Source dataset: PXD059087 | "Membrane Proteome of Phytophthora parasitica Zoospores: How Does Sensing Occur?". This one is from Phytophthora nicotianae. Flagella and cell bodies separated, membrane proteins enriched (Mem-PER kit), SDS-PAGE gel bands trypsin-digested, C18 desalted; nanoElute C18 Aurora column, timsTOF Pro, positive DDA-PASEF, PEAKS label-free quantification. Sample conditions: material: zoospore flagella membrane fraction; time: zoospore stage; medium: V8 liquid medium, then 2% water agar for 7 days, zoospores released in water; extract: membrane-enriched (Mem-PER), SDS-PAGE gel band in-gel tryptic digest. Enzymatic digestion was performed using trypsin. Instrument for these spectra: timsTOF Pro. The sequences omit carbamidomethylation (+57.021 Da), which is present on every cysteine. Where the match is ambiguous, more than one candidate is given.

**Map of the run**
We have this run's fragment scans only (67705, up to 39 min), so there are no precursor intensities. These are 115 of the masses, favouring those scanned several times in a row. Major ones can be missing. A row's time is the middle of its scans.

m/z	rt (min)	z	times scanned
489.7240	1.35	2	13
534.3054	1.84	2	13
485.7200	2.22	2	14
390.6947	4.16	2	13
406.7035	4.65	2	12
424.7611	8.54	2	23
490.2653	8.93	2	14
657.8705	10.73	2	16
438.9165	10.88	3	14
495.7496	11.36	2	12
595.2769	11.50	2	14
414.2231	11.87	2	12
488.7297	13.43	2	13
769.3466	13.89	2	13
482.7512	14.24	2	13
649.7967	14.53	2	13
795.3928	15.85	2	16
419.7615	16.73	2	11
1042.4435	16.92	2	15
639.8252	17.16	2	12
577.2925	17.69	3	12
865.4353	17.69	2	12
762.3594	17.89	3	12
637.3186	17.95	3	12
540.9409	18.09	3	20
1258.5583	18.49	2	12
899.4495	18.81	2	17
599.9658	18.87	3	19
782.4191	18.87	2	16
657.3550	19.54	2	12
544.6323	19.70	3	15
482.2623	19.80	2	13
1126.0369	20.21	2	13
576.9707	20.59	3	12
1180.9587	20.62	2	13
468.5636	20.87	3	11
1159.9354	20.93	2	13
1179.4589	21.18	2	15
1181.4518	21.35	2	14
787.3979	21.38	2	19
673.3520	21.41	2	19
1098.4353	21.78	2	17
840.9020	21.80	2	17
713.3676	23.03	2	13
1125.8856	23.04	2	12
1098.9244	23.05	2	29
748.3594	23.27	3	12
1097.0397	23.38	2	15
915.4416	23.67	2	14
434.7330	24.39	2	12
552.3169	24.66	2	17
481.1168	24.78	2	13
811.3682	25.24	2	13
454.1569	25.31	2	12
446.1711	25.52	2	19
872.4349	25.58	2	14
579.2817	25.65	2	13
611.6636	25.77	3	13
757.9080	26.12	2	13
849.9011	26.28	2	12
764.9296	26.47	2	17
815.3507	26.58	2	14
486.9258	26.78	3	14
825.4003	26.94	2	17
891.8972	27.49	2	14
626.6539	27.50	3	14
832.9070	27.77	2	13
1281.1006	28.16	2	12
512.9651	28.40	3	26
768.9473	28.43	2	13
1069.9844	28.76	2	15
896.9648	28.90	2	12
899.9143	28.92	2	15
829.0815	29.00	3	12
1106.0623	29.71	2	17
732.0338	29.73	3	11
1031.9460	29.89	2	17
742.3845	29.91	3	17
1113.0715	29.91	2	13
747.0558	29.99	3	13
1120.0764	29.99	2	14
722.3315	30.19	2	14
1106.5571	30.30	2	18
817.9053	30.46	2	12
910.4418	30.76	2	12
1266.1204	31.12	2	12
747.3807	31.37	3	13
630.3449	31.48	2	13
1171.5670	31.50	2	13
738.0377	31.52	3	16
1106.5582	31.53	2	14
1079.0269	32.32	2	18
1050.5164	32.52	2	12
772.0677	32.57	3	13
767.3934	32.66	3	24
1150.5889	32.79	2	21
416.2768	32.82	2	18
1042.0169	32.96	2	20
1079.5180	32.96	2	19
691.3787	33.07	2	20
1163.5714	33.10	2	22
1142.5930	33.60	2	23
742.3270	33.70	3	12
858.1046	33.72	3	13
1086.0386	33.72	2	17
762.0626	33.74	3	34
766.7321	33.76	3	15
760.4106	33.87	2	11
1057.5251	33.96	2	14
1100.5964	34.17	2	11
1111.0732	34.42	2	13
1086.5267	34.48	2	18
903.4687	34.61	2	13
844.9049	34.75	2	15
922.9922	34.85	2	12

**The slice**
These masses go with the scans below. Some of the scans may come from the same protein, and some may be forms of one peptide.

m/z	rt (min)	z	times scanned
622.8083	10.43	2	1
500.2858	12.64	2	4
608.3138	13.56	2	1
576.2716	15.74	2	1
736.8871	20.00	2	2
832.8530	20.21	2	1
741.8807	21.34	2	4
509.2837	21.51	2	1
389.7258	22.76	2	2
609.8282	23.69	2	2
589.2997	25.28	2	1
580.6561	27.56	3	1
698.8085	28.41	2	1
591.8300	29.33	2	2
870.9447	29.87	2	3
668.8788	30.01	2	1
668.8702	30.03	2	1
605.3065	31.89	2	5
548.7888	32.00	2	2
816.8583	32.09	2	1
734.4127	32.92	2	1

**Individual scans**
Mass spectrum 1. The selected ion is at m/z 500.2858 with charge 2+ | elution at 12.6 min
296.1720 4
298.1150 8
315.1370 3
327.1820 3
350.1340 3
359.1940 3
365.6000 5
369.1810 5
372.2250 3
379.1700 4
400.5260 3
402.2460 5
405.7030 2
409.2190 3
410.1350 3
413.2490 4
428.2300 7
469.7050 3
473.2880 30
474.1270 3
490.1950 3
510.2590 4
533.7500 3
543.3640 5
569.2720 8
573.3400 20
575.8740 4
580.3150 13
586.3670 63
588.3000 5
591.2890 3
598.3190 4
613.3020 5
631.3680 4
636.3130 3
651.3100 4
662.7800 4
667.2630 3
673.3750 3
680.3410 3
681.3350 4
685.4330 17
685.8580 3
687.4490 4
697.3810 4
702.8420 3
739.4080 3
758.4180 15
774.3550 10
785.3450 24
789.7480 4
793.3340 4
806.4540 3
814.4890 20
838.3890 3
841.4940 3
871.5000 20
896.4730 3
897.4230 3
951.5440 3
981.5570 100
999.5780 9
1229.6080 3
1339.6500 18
Assignment: QGEVLAVQR, probability 99%
Annotated peaks:
402.2460,y3
473.2880,y4
586.3670,y5
685.4330,y6
814.4890,y7
871.5000,y8
598.3190,b6
697.3810,b7
510.2590,b5-NH3
580.3150,b6-H2O

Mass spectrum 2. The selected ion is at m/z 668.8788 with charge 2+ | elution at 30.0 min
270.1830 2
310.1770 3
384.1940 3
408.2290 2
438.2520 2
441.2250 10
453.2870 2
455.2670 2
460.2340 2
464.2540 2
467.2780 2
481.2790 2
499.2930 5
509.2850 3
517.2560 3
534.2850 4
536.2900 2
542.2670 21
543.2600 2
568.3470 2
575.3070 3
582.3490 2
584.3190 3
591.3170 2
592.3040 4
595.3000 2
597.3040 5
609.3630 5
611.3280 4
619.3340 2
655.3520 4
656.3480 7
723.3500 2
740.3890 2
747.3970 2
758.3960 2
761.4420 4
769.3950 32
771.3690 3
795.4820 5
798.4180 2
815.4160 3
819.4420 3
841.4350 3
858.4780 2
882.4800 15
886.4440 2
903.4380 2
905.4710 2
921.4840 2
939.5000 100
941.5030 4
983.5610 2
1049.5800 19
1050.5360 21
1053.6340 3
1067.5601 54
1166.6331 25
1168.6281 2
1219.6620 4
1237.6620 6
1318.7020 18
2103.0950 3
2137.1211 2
Assignment: VAVQGLNLTMYK, probability 90%
Annotated peaks:
310.1770,y2
441.2250,y3
542.2670,y4
655.3520,y5
769.3950,y6
882.4800,y7
939.5000,y8
1067.5601,y9
534.2850,y9²⁺
1166.6331,y10
1237.6620,y11
619.3340,y11²⁺
270.1830,b3
455.2670,b5
568.3470,b6
795.4820,b8
921.4840,y8-H2O
1050.5360,y9-NH3
575.3070,y10-NH3²⁺
1219.6620,y11-H2O

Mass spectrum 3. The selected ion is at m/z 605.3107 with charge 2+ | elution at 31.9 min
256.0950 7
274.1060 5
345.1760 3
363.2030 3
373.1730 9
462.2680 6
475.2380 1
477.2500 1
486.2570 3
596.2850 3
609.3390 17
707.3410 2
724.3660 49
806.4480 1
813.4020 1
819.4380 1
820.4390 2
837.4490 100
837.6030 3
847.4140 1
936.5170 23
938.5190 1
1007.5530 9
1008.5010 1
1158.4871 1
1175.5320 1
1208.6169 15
Assignment: DSAVIDFVTSR, probability 99%
Annotated peaks:
363.2030,y3
462.2680,y4
609.3390,y5
724.3660,y6
837.4490,y7
936.5170,y8
1007.5530,y9
274.1060,b3
373.1730,b4
486.2570,b5
847.4140,b8
707.3410,y6-NH3
819.4380,y7-H2O
256.0950,b3-H2O
345.1760,a4

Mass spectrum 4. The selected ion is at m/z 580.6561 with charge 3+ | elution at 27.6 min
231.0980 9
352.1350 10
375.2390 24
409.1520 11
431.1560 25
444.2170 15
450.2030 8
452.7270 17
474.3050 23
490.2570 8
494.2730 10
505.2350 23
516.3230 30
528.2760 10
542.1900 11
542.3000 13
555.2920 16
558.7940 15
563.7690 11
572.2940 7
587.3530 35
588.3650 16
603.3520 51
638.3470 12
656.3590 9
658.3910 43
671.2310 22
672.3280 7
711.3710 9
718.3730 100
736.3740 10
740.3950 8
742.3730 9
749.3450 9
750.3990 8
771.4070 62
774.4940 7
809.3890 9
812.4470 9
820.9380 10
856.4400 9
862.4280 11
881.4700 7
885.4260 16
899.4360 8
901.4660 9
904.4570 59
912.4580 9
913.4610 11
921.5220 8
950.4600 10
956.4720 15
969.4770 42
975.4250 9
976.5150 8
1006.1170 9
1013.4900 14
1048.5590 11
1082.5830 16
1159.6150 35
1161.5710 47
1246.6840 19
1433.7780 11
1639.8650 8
Assignment: VVASHPTGYGLAAVLER, probability 99%
Annotated peaks:
516.3230,y4
587.3530,y5
658.3910,y6
1246.6840,y12
771.4070,y15²⁺
820.9380,y16²⁺
494.2730,b5
912.4580,b9
969.4770,b10

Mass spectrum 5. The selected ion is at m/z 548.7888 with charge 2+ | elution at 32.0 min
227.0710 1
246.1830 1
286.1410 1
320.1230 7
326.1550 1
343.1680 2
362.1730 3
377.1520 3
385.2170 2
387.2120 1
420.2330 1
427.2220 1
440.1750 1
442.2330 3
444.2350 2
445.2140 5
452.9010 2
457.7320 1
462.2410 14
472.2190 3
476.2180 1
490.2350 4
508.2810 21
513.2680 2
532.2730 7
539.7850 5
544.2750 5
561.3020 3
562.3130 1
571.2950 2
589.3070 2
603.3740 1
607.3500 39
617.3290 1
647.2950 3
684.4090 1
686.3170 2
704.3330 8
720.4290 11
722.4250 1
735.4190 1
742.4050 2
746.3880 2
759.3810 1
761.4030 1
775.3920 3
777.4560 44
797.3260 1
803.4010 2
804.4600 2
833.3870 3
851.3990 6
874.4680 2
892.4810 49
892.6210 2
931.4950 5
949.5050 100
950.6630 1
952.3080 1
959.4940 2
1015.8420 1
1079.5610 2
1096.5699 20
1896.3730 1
Assignment: FGDGLVFDVK, probability 99%
Annotated peaks:
246.1830,y2
508.2810,y4
607.3500,y5
720.4290,y6
777.4560,y7
892.4810,y8
949.5050,y9
320.1230,b3
377.1520,b4
490.2350,b5
589.3070,b6
851.3990,b8
874.4680,y8-H2O
931.4950,y9-H2O
472.2190,b5-H2O
571.2950,b6-H2O
833.3870,b8-H2O
462.2410,a5
539.7850,p-H2O²⁺
1096.5699,p
286.1410,int. DGL
362.1730,int. VFD

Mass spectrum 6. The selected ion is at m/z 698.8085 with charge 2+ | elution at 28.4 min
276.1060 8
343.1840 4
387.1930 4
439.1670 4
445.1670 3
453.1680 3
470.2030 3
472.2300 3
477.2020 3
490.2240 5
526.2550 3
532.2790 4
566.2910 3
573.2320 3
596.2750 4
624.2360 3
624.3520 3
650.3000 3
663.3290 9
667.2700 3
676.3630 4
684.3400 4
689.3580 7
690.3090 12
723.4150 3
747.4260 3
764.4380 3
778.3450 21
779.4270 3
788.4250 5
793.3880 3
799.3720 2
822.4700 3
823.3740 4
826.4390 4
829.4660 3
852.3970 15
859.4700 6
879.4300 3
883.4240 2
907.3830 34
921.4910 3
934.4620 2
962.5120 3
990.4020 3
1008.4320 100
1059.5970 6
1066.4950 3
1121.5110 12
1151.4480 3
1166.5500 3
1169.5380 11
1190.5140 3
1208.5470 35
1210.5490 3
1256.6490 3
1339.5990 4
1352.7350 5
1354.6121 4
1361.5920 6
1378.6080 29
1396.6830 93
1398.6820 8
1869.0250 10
Assignment: GMSITEDMDEIR, probability 99%
Annotated peaks:
532.2790,y4
778.3450,y6
907.3830,y7
1008.4320,y8
1121.5110,y9
1208.5470,y10
1339.5990,y11
276.1060,b3
490.2240,b5
990.4020,y8-H2O
1190.5140,y10-H2O
596.2750,y10-NH3²⁺
472.2300,b5-H2O

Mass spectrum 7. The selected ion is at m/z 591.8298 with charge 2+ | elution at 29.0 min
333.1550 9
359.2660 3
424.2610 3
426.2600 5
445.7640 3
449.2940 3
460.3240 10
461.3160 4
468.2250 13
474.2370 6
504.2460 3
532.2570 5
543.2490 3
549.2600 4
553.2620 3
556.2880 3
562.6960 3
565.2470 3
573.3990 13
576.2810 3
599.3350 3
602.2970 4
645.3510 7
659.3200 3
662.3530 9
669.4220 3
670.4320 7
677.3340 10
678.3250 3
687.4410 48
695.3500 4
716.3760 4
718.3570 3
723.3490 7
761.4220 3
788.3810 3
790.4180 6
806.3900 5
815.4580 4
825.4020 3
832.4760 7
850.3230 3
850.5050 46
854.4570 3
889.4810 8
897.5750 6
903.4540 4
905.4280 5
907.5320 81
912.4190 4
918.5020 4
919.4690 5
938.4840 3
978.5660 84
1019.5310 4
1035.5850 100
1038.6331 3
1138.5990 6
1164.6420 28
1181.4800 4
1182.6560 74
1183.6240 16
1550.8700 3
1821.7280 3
Assignment: FGAGYNLTLVK, probability 99%
Annotated peaks:
359.2660,y3
573.3990,y5
687.4410,y6
850.5050,y7
907.5320,y8
978.5660,y9
1035.5850,y10
333.1550,b4
723.3490,b7
806.3900,b8-H2O
919.4690,b9-H2O
1019.5310,b10-NH3
695.3500,a7
1182.6560,p

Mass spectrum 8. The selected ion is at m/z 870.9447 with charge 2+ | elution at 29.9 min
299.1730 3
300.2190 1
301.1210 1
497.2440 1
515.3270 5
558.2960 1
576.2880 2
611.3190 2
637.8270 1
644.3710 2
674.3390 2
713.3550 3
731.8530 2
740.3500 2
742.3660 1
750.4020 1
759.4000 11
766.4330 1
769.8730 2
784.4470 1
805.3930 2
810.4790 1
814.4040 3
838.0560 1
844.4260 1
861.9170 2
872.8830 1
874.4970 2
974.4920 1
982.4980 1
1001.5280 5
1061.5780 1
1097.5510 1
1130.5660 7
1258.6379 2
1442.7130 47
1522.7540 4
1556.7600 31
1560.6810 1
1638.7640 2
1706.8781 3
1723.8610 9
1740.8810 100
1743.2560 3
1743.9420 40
Assignment: LANPSQEELDELVQR, probability 99%
Annotated peaks:
515.3270,y4
644.3710,y5
759.4000,y6
1001.5280,y8
1130.5660,y9
1258.6379,y10
1442.7130,y12
1556.7600,y13
814.4040,y14²⁺
299.1730,b3
611.3190,b6
740.3500,b7
982.4980,b9
742.3660,y6-NH3
713.3550,y12-NH3²⁺
769.8730,y13-H2O²⁺
805.3930,y14-H2O²⁺
1740.8810,p

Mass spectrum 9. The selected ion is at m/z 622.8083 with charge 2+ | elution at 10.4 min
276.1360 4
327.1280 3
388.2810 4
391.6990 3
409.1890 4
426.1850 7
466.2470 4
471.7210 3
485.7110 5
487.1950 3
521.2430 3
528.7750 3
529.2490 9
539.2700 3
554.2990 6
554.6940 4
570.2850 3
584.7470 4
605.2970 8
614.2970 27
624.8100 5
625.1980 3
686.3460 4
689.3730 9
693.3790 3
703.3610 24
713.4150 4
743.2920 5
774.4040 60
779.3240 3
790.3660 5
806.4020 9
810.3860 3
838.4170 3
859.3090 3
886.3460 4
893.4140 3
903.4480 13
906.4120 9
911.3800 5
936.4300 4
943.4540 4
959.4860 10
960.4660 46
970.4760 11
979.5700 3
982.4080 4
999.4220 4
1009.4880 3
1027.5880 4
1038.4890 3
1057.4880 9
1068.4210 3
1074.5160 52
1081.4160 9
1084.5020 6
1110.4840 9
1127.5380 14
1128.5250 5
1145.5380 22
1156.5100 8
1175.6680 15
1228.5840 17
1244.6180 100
Assignment: VANGEADNDIVK, probability 99%
Annotated peaks:
703.3610,y6
774.4040,y7
903.4480,y8
960.4660,y9
1074.5160,y10
1145.5380,y11
886.3460,b9
999.4220,b10
686.3460,y6-NH3
943.4540,y9-NH3
471.7210,y9-H2O²⁺
1057.4880,y10-NH3
529.2490,y10-NH3²⁺
1127.5380,y11-H2O
1128.5250,y11-NH3
982.4080,b10-NH3
614.2970,p-NH3²⁺
1244.6180,p

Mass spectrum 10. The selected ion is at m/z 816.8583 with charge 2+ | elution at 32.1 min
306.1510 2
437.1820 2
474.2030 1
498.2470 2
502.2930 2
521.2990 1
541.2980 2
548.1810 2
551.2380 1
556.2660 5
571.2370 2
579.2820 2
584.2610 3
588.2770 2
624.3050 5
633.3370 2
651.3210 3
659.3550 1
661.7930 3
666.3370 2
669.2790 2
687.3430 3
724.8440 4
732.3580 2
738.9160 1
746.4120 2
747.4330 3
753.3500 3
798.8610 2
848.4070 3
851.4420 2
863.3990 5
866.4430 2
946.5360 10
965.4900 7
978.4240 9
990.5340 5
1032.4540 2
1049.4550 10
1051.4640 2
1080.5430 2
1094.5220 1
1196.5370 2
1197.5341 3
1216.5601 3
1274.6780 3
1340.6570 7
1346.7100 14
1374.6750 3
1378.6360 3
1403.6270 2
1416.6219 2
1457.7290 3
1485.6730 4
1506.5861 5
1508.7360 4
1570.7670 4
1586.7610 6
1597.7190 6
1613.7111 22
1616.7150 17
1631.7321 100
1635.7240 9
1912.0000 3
Assignment: FASMFADMDDNLQK, probability 90%
Annotated peaks:
502.2930,y4
732.3580,y6
863.3990,y7
978.4240,y8
1049.4550,y9
1196.5370,y10
1485.6730,y13
306.1510,b3
437.1820,b4
584.2610,b5
1032.4540,y9-NH3
556.2660,a5
1197.5341,y10+i

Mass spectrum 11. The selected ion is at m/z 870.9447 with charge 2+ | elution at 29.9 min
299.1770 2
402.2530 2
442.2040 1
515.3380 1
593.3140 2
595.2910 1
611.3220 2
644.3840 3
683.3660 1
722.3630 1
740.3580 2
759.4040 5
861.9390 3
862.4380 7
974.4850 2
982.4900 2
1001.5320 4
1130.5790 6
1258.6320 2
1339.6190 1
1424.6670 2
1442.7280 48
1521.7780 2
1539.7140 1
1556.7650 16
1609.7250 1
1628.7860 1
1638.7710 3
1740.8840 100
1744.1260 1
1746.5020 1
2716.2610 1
The same precursor as scan 8 and at about the same time. Recurring here: scan 8's y4, y5, y6, y8, y9, y10, y12 and y13.
Assignment: LANPSQEELDELVQR, probability 99%
Annotated peaks:
402.2530,y3
515.3380,y4
644.3840,y5
759.4040,y6
1001.5320,y8
1130.5790,y9
1258.6320,y10
1442.7280,y12
1556.7650,y13
299.1770,b3
611.3220,b6
740.3580,b7
982.4900,b9
1339.6190,b12
1539.7140,y13-NH3
593.3140,b6-H2O
722.3630,b7-H2O
861.9390,p-H2O²⁺
862.4380,p-NH3²⁺
1740.8840,p

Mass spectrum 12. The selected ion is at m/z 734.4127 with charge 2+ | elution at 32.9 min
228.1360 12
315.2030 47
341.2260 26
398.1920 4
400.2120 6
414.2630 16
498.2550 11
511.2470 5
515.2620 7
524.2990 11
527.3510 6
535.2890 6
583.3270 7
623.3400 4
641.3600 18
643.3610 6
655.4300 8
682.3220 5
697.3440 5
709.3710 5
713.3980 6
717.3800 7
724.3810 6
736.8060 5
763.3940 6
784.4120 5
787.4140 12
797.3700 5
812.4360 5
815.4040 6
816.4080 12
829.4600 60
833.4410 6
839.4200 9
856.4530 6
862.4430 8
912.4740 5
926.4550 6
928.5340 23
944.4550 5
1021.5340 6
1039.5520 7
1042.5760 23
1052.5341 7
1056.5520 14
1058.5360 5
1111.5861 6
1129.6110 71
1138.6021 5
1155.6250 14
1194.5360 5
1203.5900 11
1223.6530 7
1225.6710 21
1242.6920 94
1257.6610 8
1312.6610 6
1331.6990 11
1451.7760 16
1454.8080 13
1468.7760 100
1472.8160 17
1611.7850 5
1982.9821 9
Assignment: not identified

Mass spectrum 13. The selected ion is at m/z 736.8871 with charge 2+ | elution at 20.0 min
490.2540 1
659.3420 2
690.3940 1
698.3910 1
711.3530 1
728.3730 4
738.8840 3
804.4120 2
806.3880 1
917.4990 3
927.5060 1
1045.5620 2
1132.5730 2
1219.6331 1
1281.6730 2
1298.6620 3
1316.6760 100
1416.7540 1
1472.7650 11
Assignment: GVPSSQLNTVVEDK, probability 99%
Annotated peaks:
490.2540,y4
804.4120,y7
917.4990,y8
1045.5620,y9
1132.5730,y10
1219.6331,y11
1316.6760,y12
1298.6620,y12-H2O
728.3730,p-NH3²⁺
1472.7650,p

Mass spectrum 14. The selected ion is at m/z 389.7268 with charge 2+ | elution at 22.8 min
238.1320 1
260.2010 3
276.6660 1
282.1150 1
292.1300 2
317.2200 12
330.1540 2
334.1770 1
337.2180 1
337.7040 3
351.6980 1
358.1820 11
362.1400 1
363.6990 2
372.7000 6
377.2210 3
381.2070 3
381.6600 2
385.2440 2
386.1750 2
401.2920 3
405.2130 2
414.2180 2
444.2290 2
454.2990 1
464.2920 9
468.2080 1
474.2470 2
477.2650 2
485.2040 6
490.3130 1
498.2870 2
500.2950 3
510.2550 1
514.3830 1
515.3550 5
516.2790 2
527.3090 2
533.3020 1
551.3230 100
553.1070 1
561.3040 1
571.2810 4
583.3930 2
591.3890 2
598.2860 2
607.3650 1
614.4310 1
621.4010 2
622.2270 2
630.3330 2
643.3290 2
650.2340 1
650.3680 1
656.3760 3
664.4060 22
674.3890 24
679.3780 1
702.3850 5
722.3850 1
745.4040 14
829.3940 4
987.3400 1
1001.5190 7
Assignment: NLSFGLK, probability 90%
Annotated peaks:
260.2010,y2
317.2200,y3
464.2920,y4
551.3230,y5
664.4060,y6
533.3020,y5-H2O
444.2290,b4-H2O
292.1300,int. SFG
405.2130,int. LSFG

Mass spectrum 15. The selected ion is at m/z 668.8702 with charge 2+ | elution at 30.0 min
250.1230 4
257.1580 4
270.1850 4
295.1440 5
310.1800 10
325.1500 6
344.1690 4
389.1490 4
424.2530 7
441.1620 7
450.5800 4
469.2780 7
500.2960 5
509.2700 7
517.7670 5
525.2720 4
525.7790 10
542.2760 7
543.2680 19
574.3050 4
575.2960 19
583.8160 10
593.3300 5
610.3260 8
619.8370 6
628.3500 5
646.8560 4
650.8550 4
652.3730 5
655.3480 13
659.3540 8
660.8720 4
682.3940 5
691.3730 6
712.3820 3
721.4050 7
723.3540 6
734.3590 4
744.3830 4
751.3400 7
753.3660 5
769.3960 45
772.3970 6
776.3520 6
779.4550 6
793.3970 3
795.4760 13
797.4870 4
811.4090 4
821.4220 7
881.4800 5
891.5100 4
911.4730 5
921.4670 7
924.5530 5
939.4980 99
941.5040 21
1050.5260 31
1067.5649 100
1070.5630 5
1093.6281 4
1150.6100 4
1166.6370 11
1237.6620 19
The same precursor as scan 2 and at about the same time. Shared peaks include scan 2's y2, y4, y5, y6, y8, y9, y10 and y11.
Assignment: VAVQGLNLTMYK, probability 99%
Annotated peaks:
310.1800,y2
542.2760,y4
655.3480,y5
769.3960,y6
939.4980,y8
1067.5649,y9
1166.6370,y10
583.8160,y10²⁺
1237.6620,y11
270.1850,b3
682.3940,b7
795.4760,b8
1050.5260,y9-NH3
525.2720,y9-H2O²⁺
525.7790,y9-NH3²⁺
575.2960,y10-NH3²⁺
610.3260,y11-H2O²⁺

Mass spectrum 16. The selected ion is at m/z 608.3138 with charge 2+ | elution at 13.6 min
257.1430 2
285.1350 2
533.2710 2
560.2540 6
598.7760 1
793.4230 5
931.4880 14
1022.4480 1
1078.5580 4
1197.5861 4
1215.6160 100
Assignment: HFGGAEEIVTR, probability 60% or something unlisted, probability 40%
Annotated peaks:
931.4880,y9
1078.5580,y10
285.1350,b2
257.1430,a2
1215.6160,p

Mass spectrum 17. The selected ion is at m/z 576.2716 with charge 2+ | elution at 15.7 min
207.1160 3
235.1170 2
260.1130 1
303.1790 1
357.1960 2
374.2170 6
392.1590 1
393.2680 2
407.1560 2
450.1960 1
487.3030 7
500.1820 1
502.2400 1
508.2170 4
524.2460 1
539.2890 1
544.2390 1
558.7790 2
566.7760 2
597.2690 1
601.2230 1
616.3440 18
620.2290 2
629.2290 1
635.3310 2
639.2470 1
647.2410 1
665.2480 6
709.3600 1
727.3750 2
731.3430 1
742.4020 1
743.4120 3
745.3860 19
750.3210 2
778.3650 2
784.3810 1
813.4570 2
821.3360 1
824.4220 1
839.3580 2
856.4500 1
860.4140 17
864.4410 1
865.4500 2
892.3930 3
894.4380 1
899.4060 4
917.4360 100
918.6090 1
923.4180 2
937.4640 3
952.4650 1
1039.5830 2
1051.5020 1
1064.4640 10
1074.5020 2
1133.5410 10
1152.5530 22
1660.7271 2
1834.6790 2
Assignment: SFGDEELAQR, probability 99%
Annotated peaks:
303.1790,y2
374.2170,y3
487.3030,y4
616.3440,y5
745.3860,y6
860.4140,y7
917.4360,y8
407.1560,b4
665.2480,b6
727.3750,y6-H2O
524.2460,y9-NH3²⁺
647.2410,b6-H2O
207.1160,a2

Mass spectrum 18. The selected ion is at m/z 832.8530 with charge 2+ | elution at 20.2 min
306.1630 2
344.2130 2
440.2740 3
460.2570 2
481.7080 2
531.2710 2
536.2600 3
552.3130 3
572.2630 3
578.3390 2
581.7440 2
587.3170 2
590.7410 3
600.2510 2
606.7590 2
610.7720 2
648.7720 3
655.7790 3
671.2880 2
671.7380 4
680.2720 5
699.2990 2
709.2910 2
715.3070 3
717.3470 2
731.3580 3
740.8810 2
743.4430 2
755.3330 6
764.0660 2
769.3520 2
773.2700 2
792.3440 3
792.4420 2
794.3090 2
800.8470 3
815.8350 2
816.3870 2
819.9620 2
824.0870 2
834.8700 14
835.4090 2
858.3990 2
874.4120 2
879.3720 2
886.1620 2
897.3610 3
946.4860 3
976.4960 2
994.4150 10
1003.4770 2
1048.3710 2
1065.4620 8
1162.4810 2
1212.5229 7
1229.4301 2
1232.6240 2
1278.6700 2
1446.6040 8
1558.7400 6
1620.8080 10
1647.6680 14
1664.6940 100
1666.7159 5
Assignment: FASM[+15.9949]FADM[+15.9949]DDNLQK, probability 90%
Annotated peaks:
879.3720,y7
994.4150,y8
1065.4620,y9
1212.5229,y10
606.7590,y10²⁺
680.2720,y11²⁺
1446.6040,y12
600.2510,b5
671.2880,b6
1048.3710,b9
800.8470,p-CH4SO²⁺
1664.6940,p

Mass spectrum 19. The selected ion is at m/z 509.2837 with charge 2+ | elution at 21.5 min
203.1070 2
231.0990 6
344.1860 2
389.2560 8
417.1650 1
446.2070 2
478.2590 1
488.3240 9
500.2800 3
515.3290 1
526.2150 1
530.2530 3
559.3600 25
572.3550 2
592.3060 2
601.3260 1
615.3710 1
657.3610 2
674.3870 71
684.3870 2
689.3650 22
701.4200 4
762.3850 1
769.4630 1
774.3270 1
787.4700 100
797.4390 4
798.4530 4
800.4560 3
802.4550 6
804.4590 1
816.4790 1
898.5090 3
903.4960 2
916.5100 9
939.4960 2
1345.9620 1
Assignment: TELDAVITR, probability 99%
Annotated peaks:
389.2560,y3
488.3240,y4
559.3600,y5
674.3870,y6
787.4700,y7
916.5100,y8
231.0990,b2
344.1860,b3
530.2530,b5
657.3610,y6-NH3
769.4630,y7-H2O
898.5090,y8-H2O
203.1070,a2
500.2800,p-H2O²⁺

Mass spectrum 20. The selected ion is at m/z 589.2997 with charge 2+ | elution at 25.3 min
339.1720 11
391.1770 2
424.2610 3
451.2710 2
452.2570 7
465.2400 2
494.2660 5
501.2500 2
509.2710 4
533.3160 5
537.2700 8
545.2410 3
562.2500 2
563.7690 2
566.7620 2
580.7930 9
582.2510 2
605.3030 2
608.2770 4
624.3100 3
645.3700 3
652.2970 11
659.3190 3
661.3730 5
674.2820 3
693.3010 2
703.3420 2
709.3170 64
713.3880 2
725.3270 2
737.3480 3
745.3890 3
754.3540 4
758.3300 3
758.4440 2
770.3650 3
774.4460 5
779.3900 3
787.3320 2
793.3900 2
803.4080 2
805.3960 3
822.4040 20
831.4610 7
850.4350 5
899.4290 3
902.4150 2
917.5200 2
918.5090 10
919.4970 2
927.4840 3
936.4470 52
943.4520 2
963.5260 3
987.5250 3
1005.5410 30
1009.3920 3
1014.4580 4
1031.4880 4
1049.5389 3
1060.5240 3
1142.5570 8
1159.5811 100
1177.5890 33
Assignment: QLNLGDFENK, probability 99%
Annotated peaks:
537.2700,y4
652.2970,y5
709.3170,y6
822.4040,y7
936.4470,y8
1049.5389,y9
1031.4880,b9
339.1720,b3-NH3
451.2710,b4-H2O
452.2570,b4-NH3
509.2710,b5-NH3
899.4290,b8-H2O
1014.4580,b9-NH3
1177.5890,p

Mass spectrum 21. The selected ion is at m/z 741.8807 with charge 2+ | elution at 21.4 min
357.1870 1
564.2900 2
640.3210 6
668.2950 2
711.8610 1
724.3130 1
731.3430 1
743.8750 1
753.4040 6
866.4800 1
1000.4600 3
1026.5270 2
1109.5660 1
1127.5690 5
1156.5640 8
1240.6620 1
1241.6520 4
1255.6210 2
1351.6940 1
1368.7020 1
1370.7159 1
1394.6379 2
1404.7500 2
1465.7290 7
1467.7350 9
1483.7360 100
Assignment: NQITCLLGHNGAGK, probability 99%
Annotated peaks:
640.3210,y7
753.4040,y8
866.4800,y9
1026.5270,y10
1127.5690,y11
564.2900,y11²⁺
1240.6620,y12
1368.7020,y13
1109.5660,y11-H2O
1351.6940,y13-NH3

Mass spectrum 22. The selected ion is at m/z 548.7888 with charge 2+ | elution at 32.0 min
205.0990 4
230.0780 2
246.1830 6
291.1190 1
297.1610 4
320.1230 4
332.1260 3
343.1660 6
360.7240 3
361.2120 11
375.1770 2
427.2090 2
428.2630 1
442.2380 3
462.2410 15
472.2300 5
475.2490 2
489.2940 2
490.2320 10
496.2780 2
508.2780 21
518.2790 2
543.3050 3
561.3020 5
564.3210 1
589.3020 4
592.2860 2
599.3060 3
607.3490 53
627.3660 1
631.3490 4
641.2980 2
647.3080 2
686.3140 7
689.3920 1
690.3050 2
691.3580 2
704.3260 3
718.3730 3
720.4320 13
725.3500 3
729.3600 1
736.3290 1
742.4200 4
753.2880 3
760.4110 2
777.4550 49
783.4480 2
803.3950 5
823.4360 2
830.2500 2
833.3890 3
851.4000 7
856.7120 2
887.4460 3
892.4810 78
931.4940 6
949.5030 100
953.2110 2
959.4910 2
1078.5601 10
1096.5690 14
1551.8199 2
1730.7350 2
The same precursor as scan 5 and at about the same time. Recurring here: that scan's b8, y2, y4, y5, y6, y7, y8 and y9.
Assignment: FGDGLVFDVK, probability 99%
Annotated peaks:
246.1830,y2
361.2120,y3
508.2780,y4
607.3490,y5
720.4320,y6
360.7240,y6²⁺
777.4550,y7
892.4810,y8
949.5030,y9
205.0990,b2
320.1230,b3
490.2320,b5
589.3020,b6
851.4000,b8
931.4940,y9-H2O
833.3890,b8-H2O
462.2410,a5
1096.5690,p
230.0780,int. GDG
343.1660,int. GDGL

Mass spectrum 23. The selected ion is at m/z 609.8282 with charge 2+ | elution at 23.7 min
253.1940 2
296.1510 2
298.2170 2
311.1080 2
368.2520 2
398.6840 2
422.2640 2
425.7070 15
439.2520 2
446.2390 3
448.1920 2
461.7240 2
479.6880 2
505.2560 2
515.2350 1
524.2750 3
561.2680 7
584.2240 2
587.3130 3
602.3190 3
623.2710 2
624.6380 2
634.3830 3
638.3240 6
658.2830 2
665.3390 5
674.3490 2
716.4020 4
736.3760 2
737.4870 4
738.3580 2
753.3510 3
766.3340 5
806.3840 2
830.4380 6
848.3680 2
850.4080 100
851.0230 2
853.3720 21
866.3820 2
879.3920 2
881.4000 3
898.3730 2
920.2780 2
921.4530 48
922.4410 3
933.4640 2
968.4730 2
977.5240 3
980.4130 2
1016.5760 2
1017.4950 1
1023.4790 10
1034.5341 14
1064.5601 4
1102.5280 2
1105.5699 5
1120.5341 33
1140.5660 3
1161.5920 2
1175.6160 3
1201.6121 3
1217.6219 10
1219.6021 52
Assignment: IAIAPDNTFTR, probability 99%
Annotated peaks:
524.2750,y4
638.3240,y5
753.3510,y6
850.4080,y7
425.7070,y7²⁺
921.4530,y8
1034.5341,y9
1105.5699,y10
298.2170,b3
1017.4950,y9-NH3

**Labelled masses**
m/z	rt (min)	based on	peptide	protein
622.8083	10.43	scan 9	VANGEADNDIVK	ABC transporter A family member 1 (A0A0W8CC09)
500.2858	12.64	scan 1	QGEVLAVQR	ABC transporter A family member 1 (A0A0W8CC09)
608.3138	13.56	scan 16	HFGGAEEIVTR (uncertain)	ABC transporter A family member 1 (A0A0W8CC09), if the peptide is right
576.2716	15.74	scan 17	SFGDEELAQR	ABC transporter A family member 1 (A0A0W8CC09)
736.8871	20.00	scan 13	GVPSSQLNTVVEDK	ABC transporter A family member 1 (A0A0W8CC09)
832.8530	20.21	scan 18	FASM[+15.9949]FADM[+15.9949]DDNLQK	ABC transporter A family member 1 (A0A0W8CC09)
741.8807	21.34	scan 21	NQITCLLGHNGAGK	ABC transporter A family member 1 (A0A0W8CC09)
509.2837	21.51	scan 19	TELDAVITR	ABC transporter A family member 1 (A0A0W8CC09)
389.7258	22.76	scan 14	NLSFGLK	ABC transporter A family member 1 (A0A0W8CC09)
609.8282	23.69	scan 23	IAIAPDNTFTR	ABC transporter A family member 1 (A0A0W8CC09)
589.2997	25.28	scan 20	QLNLGDFENK	ABC transporter A family member 1 (A0A0W8CC09)
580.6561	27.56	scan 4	VVASHPTGYGLAAVLER	ABC transporter A family member 1 (A0A0W8CC09)
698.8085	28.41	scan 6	GMSITEDMDEIR	ABC transporter A family member 1 (A0A0W8CC09)
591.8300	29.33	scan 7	FGAGYNLTLVK	ABC transporter A family member 1 (A0A0W8CC09)
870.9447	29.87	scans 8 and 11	LANPSQEELDELVQR	ABC transporter A family member 1 (A0A0W8CC09)
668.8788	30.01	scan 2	VAVQGLNLTMYK	ABC transporter A family member 1 (A0A0W8CC09)
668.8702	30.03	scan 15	VAVQGLNLTMYK	ABC transporter A family member 1 (A0A0W8CC09)
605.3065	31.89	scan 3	DSAVIDFVTSR	ABC transporter A family member 1 (A0A0W8CC09)
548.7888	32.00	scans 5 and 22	FGDGLVFDVK	ABC transporter A family member 1 (A0A0W8CC09)
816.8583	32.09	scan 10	FASMFADMDDNLQK	ABC transporter A family member 1 (A0A0W8CC09)
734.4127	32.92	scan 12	unknown	-

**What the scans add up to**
- Scans 1, 2, 3, 4, 5, 6, 7, 8, 9, 10, 11, 13, 14, 15, 17, 18, 19, 20, 21, 22 and 23: 17 peptides of ABC transporter A family member 1 (AM587_10011142, A0A0W8CC09). These scans cover residues 189-199, 711-719, 732-757, 779-790, 824-832, 939-949, 956-966, 992-1005, 1557-1568, 1585-1591, 1669-1682, 1685-1694, 1791-1815 and 1835-1861 of its 1969 residues. Scan 16 may belong here too.